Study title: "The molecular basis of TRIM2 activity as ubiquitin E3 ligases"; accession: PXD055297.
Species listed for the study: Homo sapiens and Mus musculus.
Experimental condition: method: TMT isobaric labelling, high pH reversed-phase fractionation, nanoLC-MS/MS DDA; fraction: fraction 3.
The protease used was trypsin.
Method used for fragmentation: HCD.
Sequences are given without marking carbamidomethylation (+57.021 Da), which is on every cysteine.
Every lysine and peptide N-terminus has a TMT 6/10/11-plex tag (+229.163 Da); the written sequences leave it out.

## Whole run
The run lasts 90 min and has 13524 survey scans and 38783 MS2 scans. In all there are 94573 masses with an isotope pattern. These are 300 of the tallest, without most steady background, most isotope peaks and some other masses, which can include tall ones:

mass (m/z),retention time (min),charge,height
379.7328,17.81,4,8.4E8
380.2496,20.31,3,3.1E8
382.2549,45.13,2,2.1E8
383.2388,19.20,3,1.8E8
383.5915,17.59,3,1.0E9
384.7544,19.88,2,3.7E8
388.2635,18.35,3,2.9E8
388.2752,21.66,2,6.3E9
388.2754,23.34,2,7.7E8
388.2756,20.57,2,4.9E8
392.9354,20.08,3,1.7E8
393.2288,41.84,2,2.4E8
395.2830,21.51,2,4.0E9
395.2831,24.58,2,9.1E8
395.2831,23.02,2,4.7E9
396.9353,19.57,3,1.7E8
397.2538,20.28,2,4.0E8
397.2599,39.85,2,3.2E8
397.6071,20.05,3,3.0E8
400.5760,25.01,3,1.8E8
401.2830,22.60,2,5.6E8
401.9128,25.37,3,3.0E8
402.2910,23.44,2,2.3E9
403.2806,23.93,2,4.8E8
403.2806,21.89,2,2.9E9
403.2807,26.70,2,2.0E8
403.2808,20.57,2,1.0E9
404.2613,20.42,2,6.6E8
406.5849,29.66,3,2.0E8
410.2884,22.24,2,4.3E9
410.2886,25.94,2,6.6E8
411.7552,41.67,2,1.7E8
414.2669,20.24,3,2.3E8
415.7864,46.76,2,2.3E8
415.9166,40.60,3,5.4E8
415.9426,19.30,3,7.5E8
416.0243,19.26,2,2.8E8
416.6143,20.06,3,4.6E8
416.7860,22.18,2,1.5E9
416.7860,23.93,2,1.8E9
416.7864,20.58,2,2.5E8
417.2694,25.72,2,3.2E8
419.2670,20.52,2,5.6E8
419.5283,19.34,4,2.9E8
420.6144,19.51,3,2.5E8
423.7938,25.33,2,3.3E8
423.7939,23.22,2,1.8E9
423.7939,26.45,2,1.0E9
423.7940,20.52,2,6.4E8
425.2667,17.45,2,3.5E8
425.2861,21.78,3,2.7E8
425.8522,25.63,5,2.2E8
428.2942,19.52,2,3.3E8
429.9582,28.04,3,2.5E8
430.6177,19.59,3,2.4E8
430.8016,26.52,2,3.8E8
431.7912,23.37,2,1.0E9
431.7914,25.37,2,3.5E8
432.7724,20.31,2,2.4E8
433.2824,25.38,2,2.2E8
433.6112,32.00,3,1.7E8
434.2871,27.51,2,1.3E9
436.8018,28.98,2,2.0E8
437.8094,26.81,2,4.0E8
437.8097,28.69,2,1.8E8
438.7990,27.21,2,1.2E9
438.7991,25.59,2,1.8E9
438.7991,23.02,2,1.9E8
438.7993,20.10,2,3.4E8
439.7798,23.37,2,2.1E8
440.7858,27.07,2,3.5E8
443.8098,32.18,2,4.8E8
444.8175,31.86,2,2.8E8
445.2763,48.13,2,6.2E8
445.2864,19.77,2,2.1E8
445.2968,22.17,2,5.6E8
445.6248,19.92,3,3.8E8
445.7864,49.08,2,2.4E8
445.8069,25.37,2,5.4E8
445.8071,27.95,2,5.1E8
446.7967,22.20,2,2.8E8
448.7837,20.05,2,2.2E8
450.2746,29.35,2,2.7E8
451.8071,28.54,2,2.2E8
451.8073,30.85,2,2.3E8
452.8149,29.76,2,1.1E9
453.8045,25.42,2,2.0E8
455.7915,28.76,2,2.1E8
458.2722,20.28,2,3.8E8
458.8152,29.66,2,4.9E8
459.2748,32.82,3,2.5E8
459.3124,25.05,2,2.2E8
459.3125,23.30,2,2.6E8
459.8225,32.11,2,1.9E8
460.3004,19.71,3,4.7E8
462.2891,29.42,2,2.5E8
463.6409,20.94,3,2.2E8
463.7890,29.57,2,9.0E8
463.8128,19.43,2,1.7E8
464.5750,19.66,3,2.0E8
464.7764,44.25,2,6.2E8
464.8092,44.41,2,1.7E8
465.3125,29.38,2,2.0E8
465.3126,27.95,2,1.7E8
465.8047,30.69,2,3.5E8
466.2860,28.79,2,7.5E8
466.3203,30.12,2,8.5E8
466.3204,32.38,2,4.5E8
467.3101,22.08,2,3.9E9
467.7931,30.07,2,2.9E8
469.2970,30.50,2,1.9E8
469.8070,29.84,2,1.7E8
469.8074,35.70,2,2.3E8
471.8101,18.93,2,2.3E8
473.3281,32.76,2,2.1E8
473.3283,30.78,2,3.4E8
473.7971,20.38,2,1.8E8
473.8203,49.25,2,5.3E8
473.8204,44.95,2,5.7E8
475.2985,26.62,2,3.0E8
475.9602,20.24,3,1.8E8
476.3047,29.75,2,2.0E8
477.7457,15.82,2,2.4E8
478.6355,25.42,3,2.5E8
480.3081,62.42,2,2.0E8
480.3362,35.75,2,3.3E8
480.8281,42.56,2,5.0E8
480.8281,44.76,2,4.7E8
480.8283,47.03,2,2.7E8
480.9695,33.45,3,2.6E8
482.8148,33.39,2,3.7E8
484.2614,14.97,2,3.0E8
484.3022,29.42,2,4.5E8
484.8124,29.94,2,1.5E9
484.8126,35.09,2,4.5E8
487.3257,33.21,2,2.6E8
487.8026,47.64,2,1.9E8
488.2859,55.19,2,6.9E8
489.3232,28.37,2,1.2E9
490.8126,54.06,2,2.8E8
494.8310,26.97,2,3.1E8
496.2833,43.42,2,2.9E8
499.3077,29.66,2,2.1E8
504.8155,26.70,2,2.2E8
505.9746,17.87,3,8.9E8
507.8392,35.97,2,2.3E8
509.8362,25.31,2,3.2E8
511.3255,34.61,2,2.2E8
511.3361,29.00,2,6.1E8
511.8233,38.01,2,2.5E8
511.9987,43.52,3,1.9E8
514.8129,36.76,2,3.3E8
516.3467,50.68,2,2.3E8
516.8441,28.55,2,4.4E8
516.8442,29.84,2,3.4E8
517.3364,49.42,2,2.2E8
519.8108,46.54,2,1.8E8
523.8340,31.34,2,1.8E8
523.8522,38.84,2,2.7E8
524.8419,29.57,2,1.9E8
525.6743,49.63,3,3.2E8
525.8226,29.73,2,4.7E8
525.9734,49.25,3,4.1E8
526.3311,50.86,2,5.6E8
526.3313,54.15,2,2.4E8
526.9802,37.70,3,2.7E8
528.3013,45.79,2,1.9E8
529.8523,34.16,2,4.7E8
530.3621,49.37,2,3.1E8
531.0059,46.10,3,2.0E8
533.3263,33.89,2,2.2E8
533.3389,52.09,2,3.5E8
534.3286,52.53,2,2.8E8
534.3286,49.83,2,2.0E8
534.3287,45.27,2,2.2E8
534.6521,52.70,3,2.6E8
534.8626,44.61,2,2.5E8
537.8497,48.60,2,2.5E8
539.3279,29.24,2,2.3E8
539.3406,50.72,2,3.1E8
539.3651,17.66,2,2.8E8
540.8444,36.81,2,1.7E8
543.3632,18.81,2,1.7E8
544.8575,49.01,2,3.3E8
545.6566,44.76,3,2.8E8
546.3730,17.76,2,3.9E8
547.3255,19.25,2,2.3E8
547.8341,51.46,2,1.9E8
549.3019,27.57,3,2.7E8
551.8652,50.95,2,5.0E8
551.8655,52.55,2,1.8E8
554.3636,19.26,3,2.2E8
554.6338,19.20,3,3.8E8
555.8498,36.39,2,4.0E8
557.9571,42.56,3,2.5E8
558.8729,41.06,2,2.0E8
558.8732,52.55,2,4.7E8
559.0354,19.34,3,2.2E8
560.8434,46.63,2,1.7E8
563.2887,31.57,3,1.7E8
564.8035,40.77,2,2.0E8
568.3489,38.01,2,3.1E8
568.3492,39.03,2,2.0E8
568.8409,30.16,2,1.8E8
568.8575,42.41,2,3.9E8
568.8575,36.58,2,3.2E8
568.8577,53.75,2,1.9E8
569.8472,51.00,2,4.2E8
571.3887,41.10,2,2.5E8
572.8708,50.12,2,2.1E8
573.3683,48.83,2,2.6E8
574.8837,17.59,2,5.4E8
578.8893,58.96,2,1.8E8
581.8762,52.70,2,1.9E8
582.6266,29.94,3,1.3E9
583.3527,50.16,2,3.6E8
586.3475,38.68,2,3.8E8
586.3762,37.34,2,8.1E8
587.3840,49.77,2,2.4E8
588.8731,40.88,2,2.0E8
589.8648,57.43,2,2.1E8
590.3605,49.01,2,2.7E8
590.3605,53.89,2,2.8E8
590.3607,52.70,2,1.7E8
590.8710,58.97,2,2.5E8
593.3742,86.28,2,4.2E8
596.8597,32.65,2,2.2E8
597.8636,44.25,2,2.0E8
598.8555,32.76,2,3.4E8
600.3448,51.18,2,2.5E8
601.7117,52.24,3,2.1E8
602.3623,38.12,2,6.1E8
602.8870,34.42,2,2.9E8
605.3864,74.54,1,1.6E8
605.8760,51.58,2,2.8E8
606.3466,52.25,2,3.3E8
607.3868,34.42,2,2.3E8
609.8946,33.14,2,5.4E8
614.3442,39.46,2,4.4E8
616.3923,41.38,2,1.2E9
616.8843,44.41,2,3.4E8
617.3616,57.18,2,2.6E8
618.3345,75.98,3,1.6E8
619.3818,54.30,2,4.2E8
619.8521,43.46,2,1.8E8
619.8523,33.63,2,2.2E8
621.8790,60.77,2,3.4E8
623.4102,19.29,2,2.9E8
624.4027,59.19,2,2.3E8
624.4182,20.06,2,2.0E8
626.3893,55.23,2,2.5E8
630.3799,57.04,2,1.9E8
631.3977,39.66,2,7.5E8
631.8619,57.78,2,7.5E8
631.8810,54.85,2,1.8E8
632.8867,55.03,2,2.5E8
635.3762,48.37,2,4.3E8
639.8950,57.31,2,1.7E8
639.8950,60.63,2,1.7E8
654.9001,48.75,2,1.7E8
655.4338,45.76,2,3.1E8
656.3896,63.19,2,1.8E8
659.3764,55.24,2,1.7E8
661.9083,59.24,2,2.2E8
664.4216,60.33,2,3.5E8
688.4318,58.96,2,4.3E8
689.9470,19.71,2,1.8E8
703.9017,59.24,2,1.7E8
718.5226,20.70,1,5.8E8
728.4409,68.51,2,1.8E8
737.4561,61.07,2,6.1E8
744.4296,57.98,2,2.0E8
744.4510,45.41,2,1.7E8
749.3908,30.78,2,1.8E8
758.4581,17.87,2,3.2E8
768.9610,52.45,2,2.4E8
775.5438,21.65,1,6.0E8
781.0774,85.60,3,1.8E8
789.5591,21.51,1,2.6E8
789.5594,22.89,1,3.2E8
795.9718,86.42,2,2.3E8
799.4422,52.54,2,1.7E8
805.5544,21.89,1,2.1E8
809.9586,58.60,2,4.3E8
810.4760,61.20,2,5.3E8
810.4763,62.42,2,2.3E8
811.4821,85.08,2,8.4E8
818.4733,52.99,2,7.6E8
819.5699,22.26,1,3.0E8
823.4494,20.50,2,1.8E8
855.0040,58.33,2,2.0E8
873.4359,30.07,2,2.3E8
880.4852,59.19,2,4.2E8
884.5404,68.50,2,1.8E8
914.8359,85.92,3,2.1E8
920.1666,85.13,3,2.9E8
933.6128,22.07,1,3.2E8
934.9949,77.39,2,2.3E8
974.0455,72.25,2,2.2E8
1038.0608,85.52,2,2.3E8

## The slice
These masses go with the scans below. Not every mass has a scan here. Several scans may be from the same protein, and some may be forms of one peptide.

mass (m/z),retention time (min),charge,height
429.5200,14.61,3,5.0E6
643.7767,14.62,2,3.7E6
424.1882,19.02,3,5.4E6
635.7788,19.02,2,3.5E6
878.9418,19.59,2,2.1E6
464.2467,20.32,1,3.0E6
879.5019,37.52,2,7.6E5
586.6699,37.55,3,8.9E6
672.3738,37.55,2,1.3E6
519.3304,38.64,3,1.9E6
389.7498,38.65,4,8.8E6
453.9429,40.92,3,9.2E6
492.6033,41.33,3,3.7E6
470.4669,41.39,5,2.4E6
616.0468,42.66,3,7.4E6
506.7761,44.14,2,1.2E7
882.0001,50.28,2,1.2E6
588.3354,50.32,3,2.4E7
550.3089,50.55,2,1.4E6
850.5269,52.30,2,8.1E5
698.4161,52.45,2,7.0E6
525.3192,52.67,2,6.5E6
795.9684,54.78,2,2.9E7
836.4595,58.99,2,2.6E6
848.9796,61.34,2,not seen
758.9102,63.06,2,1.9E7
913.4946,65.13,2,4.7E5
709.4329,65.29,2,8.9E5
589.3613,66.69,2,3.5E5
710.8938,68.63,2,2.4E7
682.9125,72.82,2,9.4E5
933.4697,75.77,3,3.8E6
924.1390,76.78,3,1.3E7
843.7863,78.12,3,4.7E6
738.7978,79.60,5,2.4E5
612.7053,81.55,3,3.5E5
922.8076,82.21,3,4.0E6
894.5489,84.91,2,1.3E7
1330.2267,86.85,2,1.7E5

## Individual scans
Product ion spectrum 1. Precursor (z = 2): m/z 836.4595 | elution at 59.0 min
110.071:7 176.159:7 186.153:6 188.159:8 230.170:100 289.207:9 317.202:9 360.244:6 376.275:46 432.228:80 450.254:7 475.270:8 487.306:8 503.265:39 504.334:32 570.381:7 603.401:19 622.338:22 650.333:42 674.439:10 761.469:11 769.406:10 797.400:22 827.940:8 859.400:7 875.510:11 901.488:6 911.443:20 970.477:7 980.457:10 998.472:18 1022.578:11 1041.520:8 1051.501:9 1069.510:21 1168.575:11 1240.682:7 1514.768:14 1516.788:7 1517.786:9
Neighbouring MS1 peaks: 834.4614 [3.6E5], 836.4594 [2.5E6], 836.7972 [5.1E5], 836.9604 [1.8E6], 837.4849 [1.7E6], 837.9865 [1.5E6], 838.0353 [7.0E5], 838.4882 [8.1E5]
First choice: SDAFFNSAVQK
Probability: 0.99
Ions assigned:
* 230.170 = whole tag
* 432.228 = b2
* 376.275 = y1
* 650.333 = b4
* 503.265 = b3
* 504.334 = y2
* 622.338 = a4
* 797.400 = b5
* 1069.510 = b8
* 911.443 = b6
* 603.401 = y3
* 998.472 = b7
* 875.510 = y6
* 761.469 = y5
* 1022.578 = y7
* 1168.575 = b9
* 769.406 = a5
* 980.457 = b7-H2O
* 674.439 = y4
* 317.202 = b1
* 289.207 = a1
* 1051.501 = b8-H2O
* 827.940 = prec-NH3++
* 475.270 = a3
* 1041.520 = a8
* 487.306 = y2-NH3
* 1240.682 = y9
* 970.477 = a7

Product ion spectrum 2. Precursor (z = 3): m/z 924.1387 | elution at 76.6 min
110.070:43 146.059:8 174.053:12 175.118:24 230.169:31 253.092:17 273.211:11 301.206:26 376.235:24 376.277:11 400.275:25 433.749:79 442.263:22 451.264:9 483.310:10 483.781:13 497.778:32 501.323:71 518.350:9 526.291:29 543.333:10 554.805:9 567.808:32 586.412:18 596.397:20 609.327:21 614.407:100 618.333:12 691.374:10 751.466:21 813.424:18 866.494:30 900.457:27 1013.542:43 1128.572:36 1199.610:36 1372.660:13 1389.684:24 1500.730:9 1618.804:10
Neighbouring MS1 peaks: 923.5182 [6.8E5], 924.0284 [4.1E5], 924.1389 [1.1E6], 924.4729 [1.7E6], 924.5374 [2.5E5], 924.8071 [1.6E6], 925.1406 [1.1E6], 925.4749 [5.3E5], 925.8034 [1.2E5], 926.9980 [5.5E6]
First choice: AVTLHDQGTTQW(kyn)ADLSSQFYLR
Probability: 0.90
Ions assigned:
* 614.407 = b4
* 433.749 = b6++
* 501.323 = b3
* 1013.542 = y8
* 110.070 = imm(H)
* 1128.572 = y9
* 1199.610 = y10
* 567.808 = b9-H2O++
* 497.778 = b7++
* 230.169 = whole tag
* 866.494 = b6
* 526.291 = b8++
* 900.457 = y7
* 301.206 = b1
* 400.275 = b2
* 376.235 = b5++
* 1389.684 = y11
* 175.118 = y1
* 751.466 = b5
* 596.397 = b4-H2O
* 813.424 = y6
* 586.412 = a4
* 253.092 = internal-HD
* 1372.660 = y11-NH3
* 618.333 = b10-H2O++
* 273.211 = a1
* 691.374 = b11++
* 483.310 = b3-H2O
* 1618.804 = y13
* 1500.730 = y12-NH3
* 451.264 = y3

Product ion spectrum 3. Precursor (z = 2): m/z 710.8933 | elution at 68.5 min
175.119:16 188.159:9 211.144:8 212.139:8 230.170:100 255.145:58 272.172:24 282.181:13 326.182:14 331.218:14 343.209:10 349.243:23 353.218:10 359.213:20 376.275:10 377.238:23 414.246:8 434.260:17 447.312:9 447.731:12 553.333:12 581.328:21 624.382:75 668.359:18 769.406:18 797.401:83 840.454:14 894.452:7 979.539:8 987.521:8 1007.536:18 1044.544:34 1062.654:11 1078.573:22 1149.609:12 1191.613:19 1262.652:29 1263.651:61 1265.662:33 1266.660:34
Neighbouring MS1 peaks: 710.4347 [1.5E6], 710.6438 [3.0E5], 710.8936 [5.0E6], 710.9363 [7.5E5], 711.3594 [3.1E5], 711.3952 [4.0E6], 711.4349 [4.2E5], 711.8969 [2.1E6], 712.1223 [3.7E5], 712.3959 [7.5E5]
First choice: FGFSEPLAAPR
Probability: 0.99
Ions assigned:
* 230.170 = whole tag
* 797.401 = b5
* 624.382 = y6
* 255.145 = y2-NH3
* 1044.544 = y10
* 272.172 = y2
* 377.238 = b1
* 349.243 = a1
* 1078.573 = b8
* 581.328 = b3
* 668.359 = b4
* 769.406 = a5
* 1007.536 = b7
* 434.260 = b2
* 175.119 = y1
* 840.454 = y8
* 326.182 = y3-NH3
* 282.181 = internal-PLA
* 1149.609 = b9
* 553.333 = a3
* 343.209 = y3
* 353.218 = internal-PLAA
* 987.521 = y9
* 414.246 = y4
* 211.144 = internal-PL
* 979.539 = a7
* 894.452 = b6

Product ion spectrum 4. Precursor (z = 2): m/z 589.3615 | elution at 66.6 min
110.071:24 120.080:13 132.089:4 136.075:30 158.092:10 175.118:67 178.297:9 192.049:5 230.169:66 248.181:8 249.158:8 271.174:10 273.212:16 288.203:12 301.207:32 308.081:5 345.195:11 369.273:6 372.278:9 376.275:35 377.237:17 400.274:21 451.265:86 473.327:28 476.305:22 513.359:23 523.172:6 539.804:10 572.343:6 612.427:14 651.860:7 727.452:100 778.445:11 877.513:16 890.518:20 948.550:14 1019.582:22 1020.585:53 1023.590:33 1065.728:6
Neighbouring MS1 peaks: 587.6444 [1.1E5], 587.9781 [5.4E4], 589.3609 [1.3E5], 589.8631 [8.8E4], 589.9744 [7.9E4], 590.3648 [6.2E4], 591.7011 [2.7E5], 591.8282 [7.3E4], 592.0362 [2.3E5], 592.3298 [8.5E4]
First choice: AVLVDYIR
Probability: 0.99
Ions assigned:
* 727.452 = b5
* 451.265 = y3
* 175.118 = y1
* 230.169 = whole tag
* 301.207 = b1
* 136.075 = imm(Y)
* 513.359 = b3
* 400.274 = b2
* 890.518 = b6
* 273.212 = a1
* 877.513 = y7
* 612.427 = b4
* 288.203 = y2
* 778.445 = y6
* 271.174 = y2-NH3
* 158.092 = y1-NH3
* 372.278 = a2

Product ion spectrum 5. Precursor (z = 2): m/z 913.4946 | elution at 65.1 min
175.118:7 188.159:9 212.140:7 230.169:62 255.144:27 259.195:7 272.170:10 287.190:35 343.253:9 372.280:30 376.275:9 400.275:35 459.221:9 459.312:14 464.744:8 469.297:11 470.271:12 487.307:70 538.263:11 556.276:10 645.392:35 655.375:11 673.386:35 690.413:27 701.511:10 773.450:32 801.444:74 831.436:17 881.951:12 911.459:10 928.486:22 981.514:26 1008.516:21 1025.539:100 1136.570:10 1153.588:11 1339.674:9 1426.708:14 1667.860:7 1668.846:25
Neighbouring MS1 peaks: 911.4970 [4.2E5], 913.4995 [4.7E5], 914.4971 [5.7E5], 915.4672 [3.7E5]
First choice: GLSWQPPPYTPTPR
Probability: 0.99
Ions assigned:
* 1025.539 = y9
* 801.444 = b5
* 487.307 = b3
* 230.169 = whole tag
* 287.190 = b1
* 400.275 = b2
* 673.386 = b4
* 645.392 = a4
* 773.450 = a5
* 372.280 = a2
* 255.144 = y2-NH3
* 928.486 = y8
* 1008.516 = y9-NH3
* 831.436 = y7
* 1426.708 = y12
* 459.312 = a3
* 470.271 = y4
* 1153.588 = y10
* 655.375 = b4-H2O
* 469.297 = b3-H2O
* 272.170 = y2
* 556.276 = internal-PPPYT
* 911.459 = y8-NH3
* 1136.570 = y10-NH3
* 1339.674 = y11
* 459.221 = internal-PPYT
* 464.744 = y8++
* 259.195 = a1
* 175.118 = y1

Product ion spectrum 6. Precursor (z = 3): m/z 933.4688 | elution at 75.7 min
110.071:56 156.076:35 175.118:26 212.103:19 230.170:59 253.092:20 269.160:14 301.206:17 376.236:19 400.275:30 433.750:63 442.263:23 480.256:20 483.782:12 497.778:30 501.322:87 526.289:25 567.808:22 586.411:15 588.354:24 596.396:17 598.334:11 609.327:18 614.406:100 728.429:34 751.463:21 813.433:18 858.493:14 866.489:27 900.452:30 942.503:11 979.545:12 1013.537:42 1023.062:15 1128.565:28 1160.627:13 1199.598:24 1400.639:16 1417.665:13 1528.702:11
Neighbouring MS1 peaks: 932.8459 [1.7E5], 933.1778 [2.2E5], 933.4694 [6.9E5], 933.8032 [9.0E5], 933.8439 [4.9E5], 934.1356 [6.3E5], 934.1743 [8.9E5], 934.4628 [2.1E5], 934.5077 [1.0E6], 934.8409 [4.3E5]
Compared with scan 2, this peptide measures about 27.99 Da heavier. Shared peaks include scan 2's b6++, b7++, b8++, y1, y7, y8, y9 and y10. Moved by the same mass: that scan's y11 to 1417.665.
First choice: AVTLHDQGTTQW(diox)ADLSSQFYLR
Probability: 0.90
Ions assigned:
* 614.406 = b4
* 501.322 = b3
* 433.750 = b6++
* 230.170 = whole tag
* 110.071 = imm(H)
* 1013.537 = y8
* 900.452 = y7
* 400.275 = b2
* 497.778 = b7++
* 1128.565 = y9
* 866.489 = b6
* 175.118 = y1
* 526.289 = b8++
* 1199.598 = y10
* 567.808 = b9-H2O++
* 751.463 = b5
* 253.092 = internal-HD
* 376.236 = b5++
* 301.206 = b1
* 596.396 = b4-H2O
* 1400.639 = y11-NH3
* 586.411 = a4
* 1417.665 = y11
* 1528.702 = y12-NH3
* 598.334 = y4

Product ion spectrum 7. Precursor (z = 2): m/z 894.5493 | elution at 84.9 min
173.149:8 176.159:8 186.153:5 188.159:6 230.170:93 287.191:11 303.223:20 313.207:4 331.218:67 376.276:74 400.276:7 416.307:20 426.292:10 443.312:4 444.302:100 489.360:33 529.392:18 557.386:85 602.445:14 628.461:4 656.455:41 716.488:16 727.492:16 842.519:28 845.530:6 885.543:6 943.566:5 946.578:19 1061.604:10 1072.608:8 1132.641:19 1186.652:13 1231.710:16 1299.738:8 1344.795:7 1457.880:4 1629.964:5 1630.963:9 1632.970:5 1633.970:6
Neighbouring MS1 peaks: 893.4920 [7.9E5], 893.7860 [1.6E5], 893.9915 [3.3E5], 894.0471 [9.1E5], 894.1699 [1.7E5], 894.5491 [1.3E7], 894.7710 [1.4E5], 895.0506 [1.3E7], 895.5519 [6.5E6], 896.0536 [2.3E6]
First choice: TLIVADTENLLK
Probability: 0.99
Ions assigned:
* 444.302 = b2
* 230.170 = whole tag
* 557.386 = b3
* 376.276 = y1
* 331.218 = b1
* 656.455 = b4
* 489.360 = y2
* 842.519 = b6
* 416.307 = a2
* 303.223 = a1
* 946.578 = y6
* 1132.641 = y8
* 529.392 = a3
* 1231.710 = y9
* 716.488 = y4
* 727.492 = b5
* 602.445 = y3
* 1186.652 = b9
* 1061.604 = y7
* 426.292 = b2-H2O
* 1072.608 = b8
* 1299.738 = b10
* 1344.795 = y10
* 885.543 = prec-H2O++
* 845.530 = y5
* 943.566 = b7
* 1457.880 = y11
* 628.461 = a4

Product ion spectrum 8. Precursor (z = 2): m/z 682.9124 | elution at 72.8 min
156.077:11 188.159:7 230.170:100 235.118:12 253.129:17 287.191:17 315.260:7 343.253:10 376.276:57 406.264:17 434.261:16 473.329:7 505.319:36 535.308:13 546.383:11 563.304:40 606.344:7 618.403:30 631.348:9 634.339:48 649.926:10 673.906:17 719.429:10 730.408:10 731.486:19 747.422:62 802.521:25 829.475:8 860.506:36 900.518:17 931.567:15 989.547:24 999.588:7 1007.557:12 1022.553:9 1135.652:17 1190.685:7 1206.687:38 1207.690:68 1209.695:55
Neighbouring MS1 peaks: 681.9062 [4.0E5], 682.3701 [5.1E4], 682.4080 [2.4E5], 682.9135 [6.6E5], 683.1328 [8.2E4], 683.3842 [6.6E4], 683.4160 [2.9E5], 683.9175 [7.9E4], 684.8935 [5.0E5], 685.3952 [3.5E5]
First choice: GFEALIEK
Probability: 0.99
Ions assigned:
* 230.170 = whole tag
* 747.422 = b5
* 376.276 = y1
* 634.339 = b4
* 563.304 = b3
* 860.506 = b6
* 505.319 = y2
* 618.403 = y3
* 802.521 = y5
* 989.547 = b7
* 731.486 = y4
* 673.906 = prec-H2O++
* 287.191 = b1
* 406.264 = a2
* 434.261 = b2
* 931.567 = y6
* 535.308 = a3
* 719.429 = a5
* 606.344 = a4

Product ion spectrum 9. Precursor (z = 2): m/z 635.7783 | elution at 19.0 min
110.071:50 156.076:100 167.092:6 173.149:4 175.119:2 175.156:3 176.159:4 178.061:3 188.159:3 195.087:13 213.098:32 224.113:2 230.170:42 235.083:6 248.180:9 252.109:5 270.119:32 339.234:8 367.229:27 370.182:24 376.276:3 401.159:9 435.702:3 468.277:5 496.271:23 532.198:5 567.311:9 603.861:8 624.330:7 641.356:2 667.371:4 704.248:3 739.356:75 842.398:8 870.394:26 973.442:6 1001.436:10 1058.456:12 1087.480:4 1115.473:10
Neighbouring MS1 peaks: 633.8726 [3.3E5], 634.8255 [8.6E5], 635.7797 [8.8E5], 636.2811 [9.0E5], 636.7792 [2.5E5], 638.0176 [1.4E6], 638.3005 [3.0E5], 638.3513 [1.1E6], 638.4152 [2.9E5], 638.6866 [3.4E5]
First choice: HEAGDMMGGH
Probability: 0.99
Ions assigned:
* 156.076 = y1
* 739.356 = b5
* 110.071 = imm(H)
* 230.170 = whole tag
* 270.119 = y3
* 213.098 = y2
* 367.229 = b1
* 870.394 = b6
* 370.182 = b5++
* 496.271 = b2
* 195.087 = y2-H2O
* 1058.456 = b8
* 1115.473 = b9
* 1001.436 = b7
* 567.311 = b3
* 401.159 = y4
* 339.234 = a1
* 842.398 = a6
* 624.330 = b4
* 973.442 = a7
* 532.198 = y5
* 468.277 = a2
* 252.109 = y3-H2O
* 1087.480 = a9
* 435.702 = b6++
* 704.248 = y7

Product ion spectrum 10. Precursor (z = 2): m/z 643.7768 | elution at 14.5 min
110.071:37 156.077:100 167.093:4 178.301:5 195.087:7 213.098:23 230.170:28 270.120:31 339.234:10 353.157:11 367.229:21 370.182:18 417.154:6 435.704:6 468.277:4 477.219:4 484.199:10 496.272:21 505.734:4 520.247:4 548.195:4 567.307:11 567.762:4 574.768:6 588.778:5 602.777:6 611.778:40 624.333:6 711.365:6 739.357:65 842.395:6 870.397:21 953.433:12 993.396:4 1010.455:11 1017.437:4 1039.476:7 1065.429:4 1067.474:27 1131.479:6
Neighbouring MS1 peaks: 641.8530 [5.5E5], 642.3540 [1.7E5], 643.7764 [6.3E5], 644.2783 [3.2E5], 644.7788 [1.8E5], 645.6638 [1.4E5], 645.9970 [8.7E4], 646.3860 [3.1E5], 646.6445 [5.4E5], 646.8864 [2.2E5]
Against scan 9, the neutral mass is about 16.00 Da heavier. Recurring here: that scan's b4, b5, b5++, b6, b6++, y1, y2 and y3. Moved by the same mass: that scan's b7 to 1017.437, b9 to 1131.479, y4 to 417.154, y5 to 548.195.
First choice: HEAGDMM(ox)GGH
Probability: 0.99
Ions assigned:
* 156.077 = y1
* 739.357 = b5
* 611.778 = prec-CH4SO++
* 110.071 = imm(H)
* 270.120 = y3
* 230.170 = whole tag
* 1067.474 = b9-CH4SO
* 213.098 = y2
* 496.272 = b2
* 367.229 = b1
* 870.397 = b6
* 370.182 = b5++
* 953.433 = b7-CH4SO
* 567.307 = b3
* 1010.455 = b8-CH4SO
* 353.157 = y4-CH4SO
* 484.199 = y5-CH4SO
* 339.234 = a1
* 195.087 = y2-H2O
* 624.333 = b4
* 1131.479 = b9
* 711.365 = a5
* 417.154 = y4
* 435.704 = b6++
* 468.277 = a2
* 1017.437 = b7
* 548.195 = y5

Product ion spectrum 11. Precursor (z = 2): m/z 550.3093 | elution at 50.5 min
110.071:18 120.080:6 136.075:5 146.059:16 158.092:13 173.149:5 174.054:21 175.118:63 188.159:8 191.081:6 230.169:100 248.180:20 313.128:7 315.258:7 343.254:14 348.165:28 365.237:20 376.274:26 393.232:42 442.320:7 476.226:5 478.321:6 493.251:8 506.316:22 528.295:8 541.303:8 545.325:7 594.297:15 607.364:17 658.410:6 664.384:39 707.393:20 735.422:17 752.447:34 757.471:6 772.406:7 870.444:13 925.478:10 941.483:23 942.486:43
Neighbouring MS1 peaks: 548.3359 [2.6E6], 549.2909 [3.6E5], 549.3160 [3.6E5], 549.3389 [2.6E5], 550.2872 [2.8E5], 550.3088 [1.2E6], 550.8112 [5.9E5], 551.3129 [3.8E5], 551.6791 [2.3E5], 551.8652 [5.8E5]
First choice: YLTGAW(kyn)R
Probability: 0.90
Ions assigned:
* 230.169 = whole tag
* 175.118 = y1
* 393.232 = b1
* 664.384 = b4
* 348.165 = y2-NH3
* 506.316 = b2
* 365.237 = a1
* 607.364 = b3
* 735.422 = b5
* 594.297 = y5
* 158.092 = y1-NH3
* 493.251 = y4
* 541.303 = prec-H2O++
* 478.321 = a2
* 136.075 = imm(Y)
* 476.226 = y4-NH3

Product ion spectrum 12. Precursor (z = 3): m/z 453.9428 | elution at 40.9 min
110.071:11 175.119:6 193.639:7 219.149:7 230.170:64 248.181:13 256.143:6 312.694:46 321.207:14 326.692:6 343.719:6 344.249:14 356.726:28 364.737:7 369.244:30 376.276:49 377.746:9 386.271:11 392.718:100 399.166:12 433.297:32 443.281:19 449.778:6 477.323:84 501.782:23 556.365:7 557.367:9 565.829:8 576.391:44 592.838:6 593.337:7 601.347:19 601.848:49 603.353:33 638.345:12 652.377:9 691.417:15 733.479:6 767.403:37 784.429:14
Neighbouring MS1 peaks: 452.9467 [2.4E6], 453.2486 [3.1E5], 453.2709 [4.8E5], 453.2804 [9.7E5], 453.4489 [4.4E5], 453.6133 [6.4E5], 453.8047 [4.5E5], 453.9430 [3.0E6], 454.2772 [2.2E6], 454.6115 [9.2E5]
First choice: RPWDVTK
Probability: 0.99
Ions assigned:
* 392.718 = b4++
* 477.323 = y2
* 230.170 = whole tag
* 376.276 = y1
* 576.391 = y3
* 767.403 = b4-NH3
* 691.417 = y4
* 784.429 = b4
* 399.166 = internal-PWD
* 386.271 = b1
* 652.377 = b3-NH3
* 193.639 = b1++
* 326.692 = b3-NH3++

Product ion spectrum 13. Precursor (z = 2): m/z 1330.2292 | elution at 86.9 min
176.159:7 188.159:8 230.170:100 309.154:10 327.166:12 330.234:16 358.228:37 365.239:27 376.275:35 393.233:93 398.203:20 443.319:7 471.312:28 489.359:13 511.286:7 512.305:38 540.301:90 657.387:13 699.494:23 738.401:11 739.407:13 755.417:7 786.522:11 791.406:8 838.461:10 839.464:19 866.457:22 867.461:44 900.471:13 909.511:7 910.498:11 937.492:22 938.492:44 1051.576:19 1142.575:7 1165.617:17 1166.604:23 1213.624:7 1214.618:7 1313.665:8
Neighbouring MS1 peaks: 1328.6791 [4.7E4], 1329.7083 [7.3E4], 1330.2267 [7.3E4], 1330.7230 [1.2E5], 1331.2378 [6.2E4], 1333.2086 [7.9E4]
First choice: QIWQDNQALFGDEVSPLLK
Probability: 0.99
Ions assigned:
* 230.170 = whole tag
* 358.228 = b1
* 376.275 = y1
* 471.312 = b2
* 699.494 = y4
* 330.234 = a1
* 900.471 = b5
* 489.359 = y2
* 657.387 = b3
* 786.522 = y5
* 443.319 = a2
* 1214.618 = b8 M+1
* 1213.624 = b8
* 1142.575 = b7

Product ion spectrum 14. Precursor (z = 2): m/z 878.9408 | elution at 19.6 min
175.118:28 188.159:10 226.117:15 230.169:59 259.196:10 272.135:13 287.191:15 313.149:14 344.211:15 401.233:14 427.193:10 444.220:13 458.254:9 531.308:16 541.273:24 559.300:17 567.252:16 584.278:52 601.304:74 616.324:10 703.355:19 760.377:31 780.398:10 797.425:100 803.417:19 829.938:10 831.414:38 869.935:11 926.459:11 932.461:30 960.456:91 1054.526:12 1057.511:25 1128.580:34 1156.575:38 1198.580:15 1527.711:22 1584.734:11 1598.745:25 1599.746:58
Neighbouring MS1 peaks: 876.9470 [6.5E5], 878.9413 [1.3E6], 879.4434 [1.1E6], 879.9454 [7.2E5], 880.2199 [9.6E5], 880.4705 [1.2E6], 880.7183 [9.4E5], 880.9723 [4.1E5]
First choice: GGGGTGSGAEPVPGASNR
Probability: 0.99
Ions assigned:
* 797.425 = y8
* 960.456 = b10
* 601.304 = y6
* 230.169 = whole tag
* 584.278 = y6-NH3
* 1156.575 = b12
* 831.414 = b9
* 1128.580 = a12
* 760.377 = b8
* 932.461 = a10
* 175.118 = y1
* 1057.511 = b11
* 803.417 = a9
* 703.355 = b7
* 559.300 = b5
* 531.308 = a5
* 1198.580 = y13
* 226.117 = internal-PGA
* 287.191 = b1
* 344.211 = b2
* 401.233 = b3
* 313.149 = internal-PGAS
* 272.135 = y2-NH3
* 1054.526 = y11
* 926.459 = y9
* 869.935 = prec-H2O++
* 616.324 = b6
* 259.196 = a1
* 427.193 = internal-PGASN
* 780.398 = y8-NH3
* 458.254 = b4

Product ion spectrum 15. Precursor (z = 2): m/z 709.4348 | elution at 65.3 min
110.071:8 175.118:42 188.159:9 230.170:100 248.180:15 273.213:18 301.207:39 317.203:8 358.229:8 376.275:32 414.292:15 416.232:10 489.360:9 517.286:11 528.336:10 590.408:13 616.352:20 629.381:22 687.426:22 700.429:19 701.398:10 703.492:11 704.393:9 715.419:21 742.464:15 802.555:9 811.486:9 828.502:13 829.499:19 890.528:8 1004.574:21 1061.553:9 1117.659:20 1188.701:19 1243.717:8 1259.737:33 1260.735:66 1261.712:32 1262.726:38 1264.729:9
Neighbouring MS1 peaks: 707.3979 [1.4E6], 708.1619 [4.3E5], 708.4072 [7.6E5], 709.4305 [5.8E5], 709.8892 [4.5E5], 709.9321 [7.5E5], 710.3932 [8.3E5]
First choice: AINTLSLSTIR
Probability: 0.99
Ions assigned:
* 230.170 = whole tag
* 175.118 = y1
* 301.207 = b1
* 629.381 = b4
* 1004.574 = y9
* 1117.659 = y10
* 700.429 = prec-H2O++
* 829.499 = b6
* 273.213 = a1
* 414.292 = b2
* 742.464 = b5
* 528.336 = b3
* 811.486 = b6-H2O
* 890.528 = y8

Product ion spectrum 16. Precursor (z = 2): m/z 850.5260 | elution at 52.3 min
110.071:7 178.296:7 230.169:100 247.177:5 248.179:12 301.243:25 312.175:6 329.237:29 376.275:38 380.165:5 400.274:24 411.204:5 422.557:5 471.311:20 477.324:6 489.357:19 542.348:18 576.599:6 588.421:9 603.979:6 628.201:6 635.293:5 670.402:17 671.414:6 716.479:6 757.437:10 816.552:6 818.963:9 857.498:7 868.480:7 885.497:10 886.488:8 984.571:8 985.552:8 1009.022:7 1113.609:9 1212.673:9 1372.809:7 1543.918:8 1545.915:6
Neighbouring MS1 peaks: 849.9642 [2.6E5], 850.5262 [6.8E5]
First choice: VAAAQSQVQVLK
Probability: 0.99
Ions assigned:
* 230.169 = whole tag
* 376.275 = y1
* 329.237 = b1
* 301.243 = a1
* 400.274 = b2
* 471.311 = b3
* 489.357 = y2
* 542.348 = b4
* 670.402 = b5
* 885.497 = b7
* 757.437 = b6
* 588.421 = y3
* 984.571 = b8
* 857.498 = a7
* 716.479 = y4

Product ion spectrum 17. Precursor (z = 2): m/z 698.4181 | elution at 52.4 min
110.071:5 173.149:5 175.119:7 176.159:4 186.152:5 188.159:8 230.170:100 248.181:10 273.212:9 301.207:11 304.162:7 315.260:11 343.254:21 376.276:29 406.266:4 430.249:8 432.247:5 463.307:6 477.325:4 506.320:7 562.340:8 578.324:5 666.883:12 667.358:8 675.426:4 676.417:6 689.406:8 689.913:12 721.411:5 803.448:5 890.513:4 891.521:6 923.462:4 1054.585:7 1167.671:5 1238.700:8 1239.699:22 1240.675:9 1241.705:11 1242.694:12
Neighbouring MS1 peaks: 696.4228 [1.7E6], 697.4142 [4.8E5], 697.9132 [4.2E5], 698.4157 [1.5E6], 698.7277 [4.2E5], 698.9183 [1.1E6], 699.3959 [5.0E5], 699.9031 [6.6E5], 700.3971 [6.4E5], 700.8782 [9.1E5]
First choice: LYSQLGEK
Probability: 0.99
Ions assigned:
* 230.170 = whole tag
* 376.276 = y1
* 343.254 = b1
* 689.913 = prec-NH3++
* 315.260 = a1
* 689.406 = prec-H2O++
* 562.340 = y3
* 506.320 = b2
* 891.521 = b6
* 721.411 = b4
* 675.426 = y4
* 890.513 = y6

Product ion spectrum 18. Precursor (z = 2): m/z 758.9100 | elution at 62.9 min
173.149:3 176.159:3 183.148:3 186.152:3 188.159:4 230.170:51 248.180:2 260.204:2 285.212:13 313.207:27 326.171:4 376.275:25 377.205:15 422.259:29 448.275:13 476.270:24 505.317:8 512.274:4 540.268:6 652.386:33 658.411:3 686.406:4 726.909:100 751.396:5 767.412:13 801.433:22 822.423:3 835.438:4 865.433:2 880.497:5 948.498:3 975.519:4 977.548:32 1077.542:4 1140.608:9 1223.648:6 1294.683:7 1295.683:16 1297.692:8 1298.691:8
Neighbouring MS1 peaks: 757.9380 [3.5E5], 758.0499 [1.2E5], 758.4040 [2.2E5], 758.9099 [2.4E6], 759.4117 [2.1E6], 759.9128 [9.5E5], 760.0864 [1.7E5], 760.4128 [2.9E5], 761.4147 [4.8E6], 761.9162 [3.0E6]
First choice: M(ox)YPIDFEK
Probability: 0.99
Ions assigned:
* 726.909 = prec-CH4SO++
* 230.170 = whole tag
* 652.386 = y3
* 977.548 = y6
* 376.275 = y1
* 476.270 = b2-CH4SO
* 801.433 = b5-CH4SO
* 377.205 = b1
* 767.412 = y4
* 1140.608 = y7
* 505.317 = y2
* 540.268 = b2
* 880.497 = y5
* 1077.542 = b7-CH4SO
* 512.274 = a2
* 326.171 = internal-PID
* 686.406 = b4-CH4SO
* 948.498 = b6-CH4SO
* 865.433 = b5

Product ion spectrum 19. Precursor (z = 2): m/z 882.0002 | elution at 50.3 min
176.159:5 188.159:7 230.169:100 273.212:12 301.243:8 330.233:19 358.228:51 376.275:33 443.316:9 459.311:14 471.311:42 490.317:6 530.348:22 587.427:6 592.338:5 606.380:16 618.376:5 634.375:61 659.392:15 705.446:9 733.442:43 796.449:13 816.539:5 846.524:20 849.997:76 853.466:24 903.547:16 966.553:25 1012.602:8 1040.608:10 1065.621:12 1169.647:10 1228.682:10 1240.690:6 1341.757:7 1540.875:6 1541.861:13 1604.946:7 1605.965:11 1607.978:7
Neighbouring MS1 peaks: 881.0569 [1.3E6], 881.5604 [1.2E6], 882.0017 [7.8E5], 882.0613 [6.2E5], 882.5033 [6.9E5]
First choice: QLYVLGHEAM(ox)K
Probability: 0.99
Ions assigned:
* 230.169 = whole tag
* 849.997 = prec-CH4SO++
* 634.375 = b3
* 358.228 = b1
* 733.442 = b4
* 471.311 = b2
* 376.275 = y1
* 966.553 = y7-CH4SO
* 853.466 = y6-CH4SO
* 530.348 = y3-CH4SO
* 846.524 = b5
* 330.233 = a1
* 606.380 = a3
* 903.547 = b6
* 659.392 = y4-CH4SO
* 459.311 = y2-CH4SO
* 796.449 = y5-CH4SO
* 1065.621 = y8-CH4SO
* 1169.647 = b8
* 1040.608 = b7
* 1228.682 = y9-CH4SO
* 443.316 = a2
* 705.446 = a4
* 1240.690 = b9

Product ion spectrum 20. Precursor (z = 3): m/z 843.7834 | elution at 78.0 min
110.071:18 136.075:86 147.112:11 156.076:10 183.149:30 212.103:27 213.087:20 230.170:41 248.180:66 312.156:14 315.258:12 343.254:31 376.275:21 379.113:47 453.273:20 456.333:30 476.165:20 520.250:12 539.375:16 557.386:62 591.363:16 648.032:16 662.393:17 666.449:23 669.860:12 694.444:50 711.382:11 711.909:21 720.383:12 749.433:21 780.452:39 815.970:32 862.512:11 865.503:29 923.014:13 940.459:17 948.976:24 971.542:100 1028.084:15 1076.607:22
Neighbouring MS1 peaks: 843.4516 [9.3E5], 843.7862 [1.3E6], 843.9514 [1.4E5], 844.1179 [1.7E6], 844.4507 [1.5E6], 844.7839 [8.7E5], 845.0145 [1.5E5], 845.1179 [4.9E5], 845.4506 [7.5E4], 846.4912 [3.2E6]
First choice: IITHQAAMAYNM(ox)NLLQTHGR as its M+1 isotope
Probability: 0.25
Next best: IITHQAAM(ox)AYNMNLLQTHGR as its M+1 isotope (0.20); LTIHGDLYYEGKEFETR (0.05); something unlisted (0.50)
Ions assigned (best match):
* 136.075 = imm(Y)
* 557.386 = b3
* 694.444 = b4
* 230.170 = whole tag
* 343.254 = b1
* 456.333 = b2
* 666.449 = a4
* 110.071 = imm(H)
* 539.375 = b3-H2O
* 315.258 = a1
* 711.382 = y6

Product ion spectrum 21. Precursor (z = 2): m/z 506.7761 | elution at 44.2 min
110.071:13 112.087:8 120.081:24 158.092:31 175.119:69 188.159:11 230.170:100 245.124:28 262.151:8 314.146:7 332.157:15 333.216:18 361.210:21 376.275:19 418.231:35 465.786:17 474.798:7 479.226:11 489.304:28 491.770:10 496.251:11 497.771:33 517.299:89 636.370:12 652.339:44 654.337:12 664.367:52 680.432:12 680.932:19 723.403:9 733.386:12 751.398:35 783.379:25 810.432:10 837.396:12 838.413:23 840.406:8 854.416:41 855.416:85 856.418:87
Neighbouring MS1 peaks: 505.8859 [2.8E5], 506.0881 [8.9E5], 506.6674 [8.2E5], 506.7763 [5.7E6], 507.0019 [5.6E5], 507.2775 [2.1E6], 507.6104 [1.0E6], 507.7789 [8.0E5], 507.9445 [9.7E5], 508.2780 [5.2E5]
First choice: MGVFSSR
Probability: 0.99
Ions assigned:
* 230.170 = whole tag
* 517.299 = b3
* 175.119 = y1
* 664.367 = b4
* 652.339 = y6
* 751.398 = b5
* 418.231 = b2
* 497.771 = prec-H2O++
* 158.092 = y1-NH3
* 245.124 = y2-NH3
* 489.304 = a3
* 120.081 = imm(F)
* 361.210 = b1
* 333.216 = a1
* 332.157 = y3-NH3
* 733.386 = b5-H2O
* 636.370 = a4
* 479.226 = y4-NH3
* 496.251 = y4
* 723.403 = a5
* 112.087 = imm(R-NH3)
* 262.151 = y2

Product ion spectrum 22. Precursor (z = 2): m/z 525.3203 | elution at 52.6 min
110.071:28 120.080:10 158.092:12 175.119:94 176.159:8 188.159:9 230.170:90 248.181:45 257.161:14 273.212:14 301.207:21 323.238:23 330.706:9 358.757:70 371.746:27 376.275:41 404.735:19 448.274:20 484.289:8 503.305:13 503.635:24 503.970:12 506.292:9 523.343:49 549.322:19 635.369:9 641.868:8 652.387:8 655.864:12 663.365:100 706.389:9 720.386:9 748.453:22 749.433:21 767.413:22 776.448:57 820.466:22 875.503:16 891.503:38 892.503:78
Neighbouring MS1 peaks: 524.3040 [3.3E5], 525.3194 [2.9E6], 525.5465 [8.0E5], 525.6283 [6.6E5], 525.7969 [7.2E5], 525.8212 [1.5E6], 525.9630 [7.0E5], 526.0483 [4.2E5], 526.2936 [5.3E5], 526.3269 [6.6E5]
First choice: AFTNLVR
Probability: 0.99
Ions assigned:
* 663.365 = b4
* 175.119 = y1
* 230.170 = whole tag
* 776.448 = b5
* 748.453 = a5
* 749.433 = y6
* 301.207 = b1
* 448.274 = b2
* 549.322 = b3
* 273.212 = a1
* 257.161 = y2-NH3
* 158.092 = y1-NH3
* 120.080 = imm(F)
* 635.369 = a4
* 484.289 = y4-NH3

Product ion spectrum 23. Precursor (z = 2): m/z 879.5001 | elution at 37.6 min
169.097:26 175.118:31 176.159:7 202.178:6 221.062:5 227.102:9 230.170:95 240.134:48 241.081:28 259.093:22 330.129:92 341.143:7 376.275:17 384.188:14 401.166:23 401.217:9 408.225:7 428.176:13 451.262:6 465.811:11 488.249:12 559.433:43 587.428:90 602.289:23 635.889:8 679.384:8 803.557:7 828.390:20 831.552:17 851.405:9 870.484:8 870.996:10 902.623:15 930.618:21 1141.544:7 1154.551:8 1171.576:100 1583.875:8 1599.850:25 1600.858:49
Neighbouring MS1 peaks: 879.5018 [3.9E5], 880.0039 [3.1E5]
First choice: KPFVPENSPER
Probability: 0.99
Ions assigned:
* 1171.576 = y10
* 230.170 = whole tag
* 587.428 = b1
* 559.433 = a1
* 175.118 = y1
* 602.289 = y5
* 930.618 = b4
* 828.390 = y7
* 831.552 = b3
* 902.623 = a4
* 384.188 = y3-NH3
* 428.176 = internal-PENS
* 488.249 = y4
* 870.996 = prec-NH3++
* 227.102 = internal-PE
* 401.217 = y3
* 1154.551 = y10-NH3
* 1583.875 = b10
* 679.384 = b8++
* 870.484 = prec-H2O++
* 635.889 = b7++
* 803.557 = a3

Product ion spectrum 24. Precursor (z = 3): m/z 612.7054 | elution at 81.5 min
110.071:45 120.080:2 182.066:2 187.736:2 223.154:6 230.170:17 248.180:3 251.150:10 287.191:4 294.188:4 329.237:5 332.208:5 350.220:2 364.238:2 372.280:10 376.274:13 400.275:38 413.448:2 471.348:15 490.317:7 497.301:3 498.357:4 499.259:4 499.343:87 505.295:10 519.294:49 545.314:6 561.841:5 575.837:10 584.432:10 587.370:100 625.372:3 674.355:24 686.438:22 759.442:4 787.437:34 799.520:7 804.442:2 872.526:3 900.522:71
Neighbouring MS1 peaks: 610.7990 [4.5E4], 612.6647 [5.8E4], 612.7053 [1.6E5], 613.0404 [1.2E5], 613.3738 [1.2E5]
First choice: VTDEILHLVPNK
Probability: 0.99
Ions assigned:
* 587.370 = y3
* 900.522 = b6
* 519.294 = b7++
* 110.071 = imm(H)
* 787.437 = b5
* 674.355 = b4
* 686.438 = y4
* 230.170 = whole tag
* 376.274 = y1
* 251.150 = internal-LH
* 575.837 = b8++
* 799.520 = y5
* 490.317 = y2
* 545.314 = b3
* 223.154 = internal-LH-CO
* 329.237 = b1
* 294.188 = y3++
* 759.442 = a5
* 872.526 = a6
* 625.372 = b9++
* 350.220 = internal-HLV

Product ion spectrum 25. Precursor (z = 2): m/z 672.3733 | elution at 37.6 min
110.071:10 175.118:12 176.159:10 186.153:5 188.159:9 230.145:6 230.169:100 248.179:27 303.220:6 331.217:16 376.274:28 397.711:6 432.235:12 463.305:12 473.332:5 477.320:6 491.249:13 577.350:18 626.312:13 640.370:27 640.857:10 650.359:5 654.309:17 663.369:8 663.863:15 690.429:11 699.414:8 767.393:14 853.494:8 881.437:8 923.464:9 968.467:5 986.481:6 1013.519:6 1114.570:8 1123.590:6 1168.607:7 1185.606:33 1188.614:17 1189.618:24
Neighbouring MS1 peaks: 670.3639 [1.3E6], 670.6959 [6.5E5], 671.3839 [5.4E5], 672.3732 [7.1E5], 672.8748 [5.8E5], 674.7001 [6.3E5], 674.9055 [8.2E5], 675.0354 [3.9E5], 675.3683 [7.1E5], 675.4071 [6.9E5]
First choice: TCYLNSK
Probability: 0.99
Ions assigned:
* 230.169 = whole tag
* 376.274 = y1
* 577.350 = y3
* 654.309 = b3
* 331.217 = b1
* 663.863 = prec-NH3++
* 767.393 = b4
* 626.312 = a3
* 491.249 = b2
* 463.305 = y2
* 690.429 = y4
* 663.369 = prec-H2O++
* 853.494 = y5
* 881.437 = b5
* 1013.519 = y6
* 303.220 = a1
* 968.467 = b6

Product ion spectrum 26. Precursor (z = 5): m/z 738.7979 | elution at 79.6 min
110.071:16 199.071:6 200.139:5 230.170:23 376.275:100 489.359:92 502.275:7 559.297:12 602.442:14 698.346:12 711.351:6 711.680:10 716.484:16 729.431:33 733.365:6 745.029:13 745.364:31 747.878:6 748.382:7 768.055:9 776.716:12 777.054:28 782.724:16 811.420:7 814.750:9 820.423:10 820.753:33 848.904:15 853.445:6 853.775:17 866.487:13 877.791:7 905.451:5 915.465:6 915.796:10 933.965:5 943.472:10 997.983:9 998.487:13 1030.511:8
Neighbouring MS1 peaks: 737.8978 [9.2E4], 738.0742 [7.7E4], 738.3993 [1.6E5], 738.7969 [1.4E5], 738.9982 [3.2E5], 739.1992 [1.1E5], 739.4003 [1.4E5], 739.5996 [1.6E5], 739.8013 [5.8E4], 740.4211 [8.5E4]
Compared with scan 7, the neutral mass is about 1901.87 Da heavier. The peaks in common include that scan's y1, y2, y3 and y4.
First choice: TAVIDHHNYDVSDLGQHTLIVADTENLLK
Probability: 0.99
Ions assigned:
* 376.275 = y1
* 489.359 = y2
* 729.431 = b5
* 745.364 = b18+++ M+1
* 230.170 = whole tag
* 853.775 = b21+++ M+1
* 110.071 = imm(H)
* 782.724 = b19+++
* 716.484 = y4
* 848.904 = b13++
* 602.442 = y3
* 998.487 = b16++ M+1
* 745.029 = b18+++
* 866.487 = b6
* 559.297 = b8++
* 698.346 = b10++
* 915.796 = b23+++ M+1
* 820.423 = b20+++
* 711.680 = b17+++ M+1
* 997.983 = b16++
* 502.275 = b7++
* 748.382 = b11++ M+1
* 711.351 = b17+++
* 853.445 = b21+++
* 747.878 = b11++
* 915.465 = b23+++
* 933.965 = b15++
* 905.451 = b14++

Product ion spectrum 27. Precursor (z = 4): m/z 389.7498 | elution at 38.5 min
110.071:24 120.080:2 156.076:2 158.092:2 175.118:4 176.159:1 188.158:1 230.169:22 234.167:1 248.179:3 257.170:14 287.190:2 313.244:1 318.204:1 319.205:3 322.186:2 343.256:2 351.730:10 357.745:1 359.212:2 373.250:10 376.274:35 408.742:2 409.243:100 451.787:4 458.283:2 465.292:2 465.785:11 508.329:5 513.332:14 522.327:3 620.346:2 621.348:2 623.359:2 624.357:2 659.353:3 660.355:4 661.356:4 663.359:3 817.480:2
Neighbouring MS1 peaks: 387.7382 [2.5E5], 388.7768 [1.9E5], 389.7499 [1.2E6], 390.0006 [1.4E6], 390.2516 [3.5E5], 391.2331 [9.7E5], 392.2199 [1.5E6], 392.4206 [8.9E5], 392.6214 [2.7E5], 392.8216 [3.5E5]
First choice: KDDLLHK
Probability: 0.99
Ions assigned:
* 409.243 = b3++
* 376.274 = y1
* 110.071 = imm(H)
* 230.169 = whole tag
* 257.170 = y2++
* 513.332 = y2
* 465.785 = b4++
* 351.730 = b2++
* 522.327 = b5++
* 817.480 = b3

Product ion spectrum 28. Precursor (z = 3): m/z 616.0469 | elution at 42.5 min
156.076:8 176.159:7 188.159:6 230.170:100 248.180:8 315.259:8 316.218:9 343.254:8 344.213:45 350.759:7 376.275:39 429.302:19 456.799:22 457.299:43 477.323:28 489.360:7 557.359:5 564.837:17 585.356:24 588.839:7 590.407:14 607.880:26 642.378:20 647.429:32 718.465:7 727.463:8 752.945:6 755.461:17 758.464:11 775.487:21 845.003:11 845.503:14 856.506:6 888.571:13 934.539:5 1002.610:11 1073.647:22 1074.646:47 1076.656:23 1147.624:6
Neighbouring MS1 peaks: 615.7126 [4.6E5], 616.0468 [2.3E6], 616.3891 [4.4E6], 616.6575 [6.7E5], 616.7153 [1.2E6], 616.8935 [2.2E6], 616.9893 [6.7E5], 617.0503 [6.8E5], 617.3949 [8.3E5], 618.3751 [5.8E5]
First choice: IKPDTDQTLK
Probability: 0.99
Ions assigned:
* 230.170 = whole tag
* 376.275 = y1
* 456.799 = b4++
* 564.837 = b6++
* 590.407 = y3
* 343.254 = b1
* 315.259 = a1
* 718.465 = y4
* 489.360 = y2
* 350.759 = b2++
* 934.539 = y6

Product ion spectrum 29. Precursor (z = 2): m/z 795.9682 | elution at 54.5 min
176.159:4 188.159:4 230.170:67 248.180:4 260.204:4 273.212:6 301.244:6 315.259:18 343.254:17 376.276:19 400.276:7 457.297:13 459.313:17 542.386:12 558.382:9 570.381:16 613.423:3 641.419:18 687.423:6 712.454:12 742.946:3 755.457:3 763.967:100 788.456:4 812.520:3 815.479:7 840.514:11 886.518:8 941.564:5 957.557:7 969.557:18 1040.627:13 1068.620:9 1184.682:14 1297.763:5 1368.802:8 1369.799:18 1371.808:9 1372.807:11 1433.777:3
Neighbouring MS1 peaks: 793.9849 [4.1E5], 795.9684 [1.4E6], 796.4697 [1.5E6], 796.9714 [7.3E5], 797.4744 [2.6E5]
First choice: IGGLAAQEVM(ox)K
Probability: 0.99
Ions assigned:
* 763.967 = prec-CH4SO++
* 230.170 = whole tag
* 376.276 = y1
* 969.557 = b8
* 641.419 = b5
* 315.259 = a1
* 459.313 = y2-CH4SO
* 343.254 = b1
* 570.381 = b4
* 1184.682 = y10-CH4SO
* 457.297 = b3
* 1040.627 = a9
* 712.454 = b6
* 542.386 = a4
* 840.514 = b7
* 1068.620 = b9
* 558.382 = y3-CH4SO
* 886.518 = y6-CH4SO
* 957.557 = y7-CH4SO
* 400.276 = b2
* 815.479 = y5-CH4SO
* 687.423 = y4-CH4SO
* 941.564 = a8
* 613.423 = a5
* 812.520 = a7

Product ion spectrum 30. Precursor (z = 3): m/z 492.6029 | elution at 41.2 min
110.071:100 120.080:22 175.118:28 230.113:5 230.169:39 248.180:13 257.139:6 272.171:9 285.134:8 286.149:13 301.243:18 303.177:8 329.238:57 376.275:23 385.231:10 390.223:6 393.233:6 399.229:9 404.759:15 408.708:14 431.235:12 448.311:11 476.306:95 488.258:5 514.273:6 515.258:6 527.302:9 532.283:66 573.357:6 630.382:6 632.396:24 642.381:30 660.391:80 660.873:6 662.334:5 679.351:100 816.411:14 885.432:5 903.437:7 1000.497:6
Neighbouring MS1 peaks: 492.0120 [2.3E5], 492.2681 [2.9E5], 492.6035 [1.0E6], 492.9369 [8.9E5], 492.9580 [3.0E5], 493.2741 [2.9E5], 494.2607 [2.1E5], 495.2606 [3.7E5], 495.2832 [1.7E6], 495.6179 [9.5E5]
First choice: VFPSHFTQQR
Probability: 0.99
Ions assigned:
* 679.351 = y5
* 110.071 = imm(H)
* 476.306 = b2
* 660.391 = b4
* 532.283 = y4
* 329.238 = b1
* 230.169 = whole tag
* 642.381 = b4-H2O
* 175.118 = y1
* 632.396 = a4
* 120.080 = imm(F)
* 301.243 = a1
* 408.708 = y6++
* 816.411 = y6
* 286.149 = y2-NH3
* 431.235 = y3
* 448.311 = a2
* 399.229 = b5++
* 285.134 = internal-HF
* 303.177 = y2
* 903.437 = y7
* 390.223 = b5-H2O++
* 1000.497 = y8
* 573.357 = b3
* 514.273 = y4-H2O
* 257.139 = internal-HF-CO
* 515.258 = y4-NH3
* 885.432 = y7-H2O
* 230.113 = internal-TQ

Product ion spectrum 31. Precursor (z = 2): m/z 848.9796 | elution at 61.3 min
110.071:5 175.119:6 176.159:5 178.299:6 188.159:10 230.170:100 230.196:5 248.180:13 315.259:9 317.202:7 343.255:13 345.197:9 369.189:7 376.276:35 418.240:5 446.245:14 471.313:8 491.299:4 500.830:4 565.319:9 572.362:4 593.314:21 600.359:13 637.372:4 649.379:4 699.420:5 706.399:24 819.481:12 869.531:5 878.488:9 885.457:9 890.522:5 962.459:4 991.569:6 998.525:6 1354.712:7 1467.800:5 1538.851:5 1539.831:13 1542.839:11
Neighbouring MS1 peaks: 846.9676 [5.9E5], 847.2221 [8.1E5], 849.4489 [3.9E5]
First choice: LQEVLGVQTGGPGGR
Probability: 0.99
Ions assigned:
* 230.170 = whole tag
* 343.255 = b1
* 600.359 = b3
* 315.259 = a1
* 885.457 = y10
* 471.313 = b2
* 369.189 = y4-NH3
* 1354.712 = y14
* 175.119 = y1
* 869.531 = b6
* 699.420 = b4
* 572.362 = a3

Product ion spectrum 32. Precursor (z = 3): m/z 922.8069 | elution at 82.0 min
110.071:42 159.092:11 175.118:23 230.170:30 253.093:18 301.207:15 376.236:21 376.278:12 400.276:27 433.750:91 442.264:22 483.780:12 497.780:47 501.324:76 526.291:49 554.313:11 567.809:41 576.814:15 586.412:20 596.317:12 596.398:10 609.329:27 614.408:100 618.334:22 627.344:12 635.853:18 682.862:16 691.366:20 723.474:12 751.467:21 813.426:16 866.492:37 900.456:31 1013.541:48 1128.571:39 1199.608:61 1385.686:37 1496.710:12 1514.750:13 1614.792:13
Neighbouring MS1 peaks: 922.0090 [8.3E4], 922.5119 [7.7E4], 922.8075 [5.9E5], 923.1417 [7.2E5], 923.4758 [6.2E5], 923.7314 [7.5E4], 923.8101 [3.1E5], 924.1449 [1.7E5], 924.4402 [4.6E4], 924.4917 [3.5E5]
Relative to scan 2, this peptide measures about 4.00 Da lighter. The peaks in common include scan 2's b8++, b11++, y1, y6, y7, y8, y9 and y10. Shifted by that mass: that scan's y11 to 1385.686, y13 to 1614.792.
First choice: AVTLHDQGTTQWADLSSQFYLR
Probability: 0.99
Ions assigned:
* 614.408 = b4
* 433.750 = b6++
* 501.324 = b3
* 1199.608 = y10
* 526.291 = b8++
* 1013.541 = y8
* 497.780 = b7++
* 110.071 = imm(H)
* 567.809 = b9-H2O++
* 1128.571 = y9
* 1385.686 = y11
* 866.492 = b6
* 900.456 = y7
* 230.170 = whole tag
* 400.276 = b2
* 175.118 = y1
* 618.334 = b10-H2O++
* 376.236 = b5++
* 751.467 = b5
* 691.366 = b11++
* 586.412 = a4
* 253.093 = internal-HD
* 813.426 = y6
* 301.207 = b1
* 576.814 = b9++
* 1614.792 = y13
* 1496.710 = y12-NH3
* 723.474 = a5
* 627.344 = b10++
* 159.092 = imm(W)
* 596.398 = b4-H2O

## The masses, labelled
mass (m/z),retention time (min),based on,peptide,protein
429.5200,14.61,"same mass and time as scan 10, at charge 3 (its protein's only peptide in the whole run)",HEAGDMM(ox)GGH,Ctsb (rests on one peptide)
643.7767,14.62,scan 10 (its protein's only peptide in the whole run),HEAGDMM(ox)GGH,Ctsb (rests on one peptide)
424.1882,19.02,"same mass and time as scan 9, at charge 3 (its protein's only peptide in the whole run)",HEAGDMMGGH,Ctsb (rests on one peptide)
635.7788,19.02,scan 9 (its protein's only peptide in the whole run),HEAGDMMGGH,Ctsb (rests on one peptide)
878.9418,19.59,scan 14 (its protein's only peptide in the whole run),GGGGTGSGAEPVPGASNR,Unc119 (rests on one peptide)
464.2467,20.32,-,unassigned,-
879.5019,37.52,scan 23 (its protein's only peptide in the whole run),KPFVPENSPER,Surf1 (rests on one peptide)
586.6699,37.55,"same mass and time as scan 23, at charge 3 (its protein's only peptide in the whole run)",KPFVPENSPER,Surf1 (rests on one peptide)
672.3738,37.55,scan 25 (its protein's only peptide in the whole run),TCYLNSK,Tmem45a (rests on one peptide)
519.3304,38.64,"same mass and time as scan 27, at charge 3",KDDLLHK,Vezt
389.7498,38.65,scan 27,KDDLLHK,Vezt
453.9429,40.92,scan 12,RPWDVTK,Uba1
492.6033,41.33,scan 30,VFPSHFTQQR,Huwe1
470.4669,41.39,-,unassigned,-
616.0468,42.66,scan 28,IKPDTDQTLK,Dpf2
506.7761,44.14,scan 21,MGVFSSR,Alg5
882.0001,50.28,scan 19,QLYVLGHEAM(ox)K,Uba1 (or a close relative)
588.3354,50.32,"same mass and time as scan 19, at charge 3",QLYVLGHEAM(ox)K,Uba1 (or a close relative)
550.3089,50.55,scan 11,YLTGAW(kyn)R,Alg5
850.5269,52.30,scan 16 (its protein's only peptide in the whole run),VAAAQSQVQVLK,Kif7 (rests on one peptide)
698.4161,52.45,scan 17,LYSQLGEK,Nelfb
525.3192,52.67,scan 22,AFTNLVR,Vezt
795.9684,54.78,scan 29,IGGLAAQEVM(ox)K,Uba1
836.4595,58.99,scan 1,SDAFFNSAVQK,Ddost
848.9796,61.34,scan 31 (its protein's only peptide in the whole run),LQEVLGVQTGGPGGR,Dyrk1b (rests on one peptide)
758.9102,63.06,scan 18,M(ox)YPIDFEK,Uba1 (or a close relative)
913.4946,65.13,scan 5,GLSWQPPPYTPTPR,Huwe1
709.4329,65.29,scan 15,AINTLSLSTIR,Nelfb
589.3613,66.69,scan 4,AVLVDYIR,Huwe1
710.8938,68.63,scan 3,FGFSEPLAAPR,Uba1
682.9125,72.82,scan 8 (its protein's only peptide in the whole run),GFEALIEK,Mtmr1 (rests on one peptide)
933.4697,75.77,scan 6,AVTLHDQGTTQW(diox)ADLSSQFYLR,Uba1
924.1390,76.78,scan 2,AVTLHDQGTTQW(kyn)ADLSSQFYLR,Uba1
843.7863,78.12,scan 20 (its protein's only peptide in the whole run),IITHQAAMAYNM(ox)NLLQTHGR as its M+1 isotope (only a guess),"HELZ, if the peptide is right (rests on one peptide)"
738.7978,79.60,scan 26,TAVIDHHNYDVSDLGQHTLIVADTENLLK,Ddost
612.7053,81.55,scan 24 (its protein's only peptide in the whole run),VTDEILHLVPNK,Papolg (rests on one peptide)
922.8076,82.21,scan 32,AVTLHDQGTTQWADLSSQFYLR,Uba1
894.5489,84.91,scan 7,TLIVADTENLLK,Ddost
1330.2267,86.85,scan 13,QIWQDNQALFGDEVSPLLK,Nelfb

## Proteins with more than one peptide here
- Scans 1, 7 and 26: 3 peptides of Dolichyl-diphosphooligosaccharide--protein glycosyltransferase 48 kDa subunit (Ddost, O54734). These scans cover residues 139-167 and 250-260 of its 441 residues.
- Scans 2, 3, 6, 12, 18, 19, 29 and 32: 6 peptides of Ubiquitin-like modifier-activating enzyme 1 (Uba1, Q02053). These scans cover residues 58-68, 98-119, 401-411, 520-526, 844-851 and 934-944 of its 1058 residues. 2 of the peptides could also come from a close relative.
- Scans 4, 5 and 30: 3 peptides of E3 ubiquitin-protein ligase HUWE1 (Huwe1, Q7TMY8). These scans cover residues 1112-1125, 3346-3355 and 3986-3993 of its 4377 residues.
- Scans 11 and 21: 2 peptides of Dolichyl-phosphate beta-glucosyltransferase (Alg5, Q9DB25). These scans cover residues 149-155 and 310-316 of its 324 residues.
- Scans 13, 15 and 17: 3 peptides of Negative elongation factor B (Nelfb, Q8C4Y3). These scans cover residues 148-166, 310-320 and 540-547 of its 580 residues.
- Scans 22 and 27: 2 peptides of Vezatin (Vezt, Q3ZK22). These scans cover residues 80-86 and 213-219 of its 780 residues.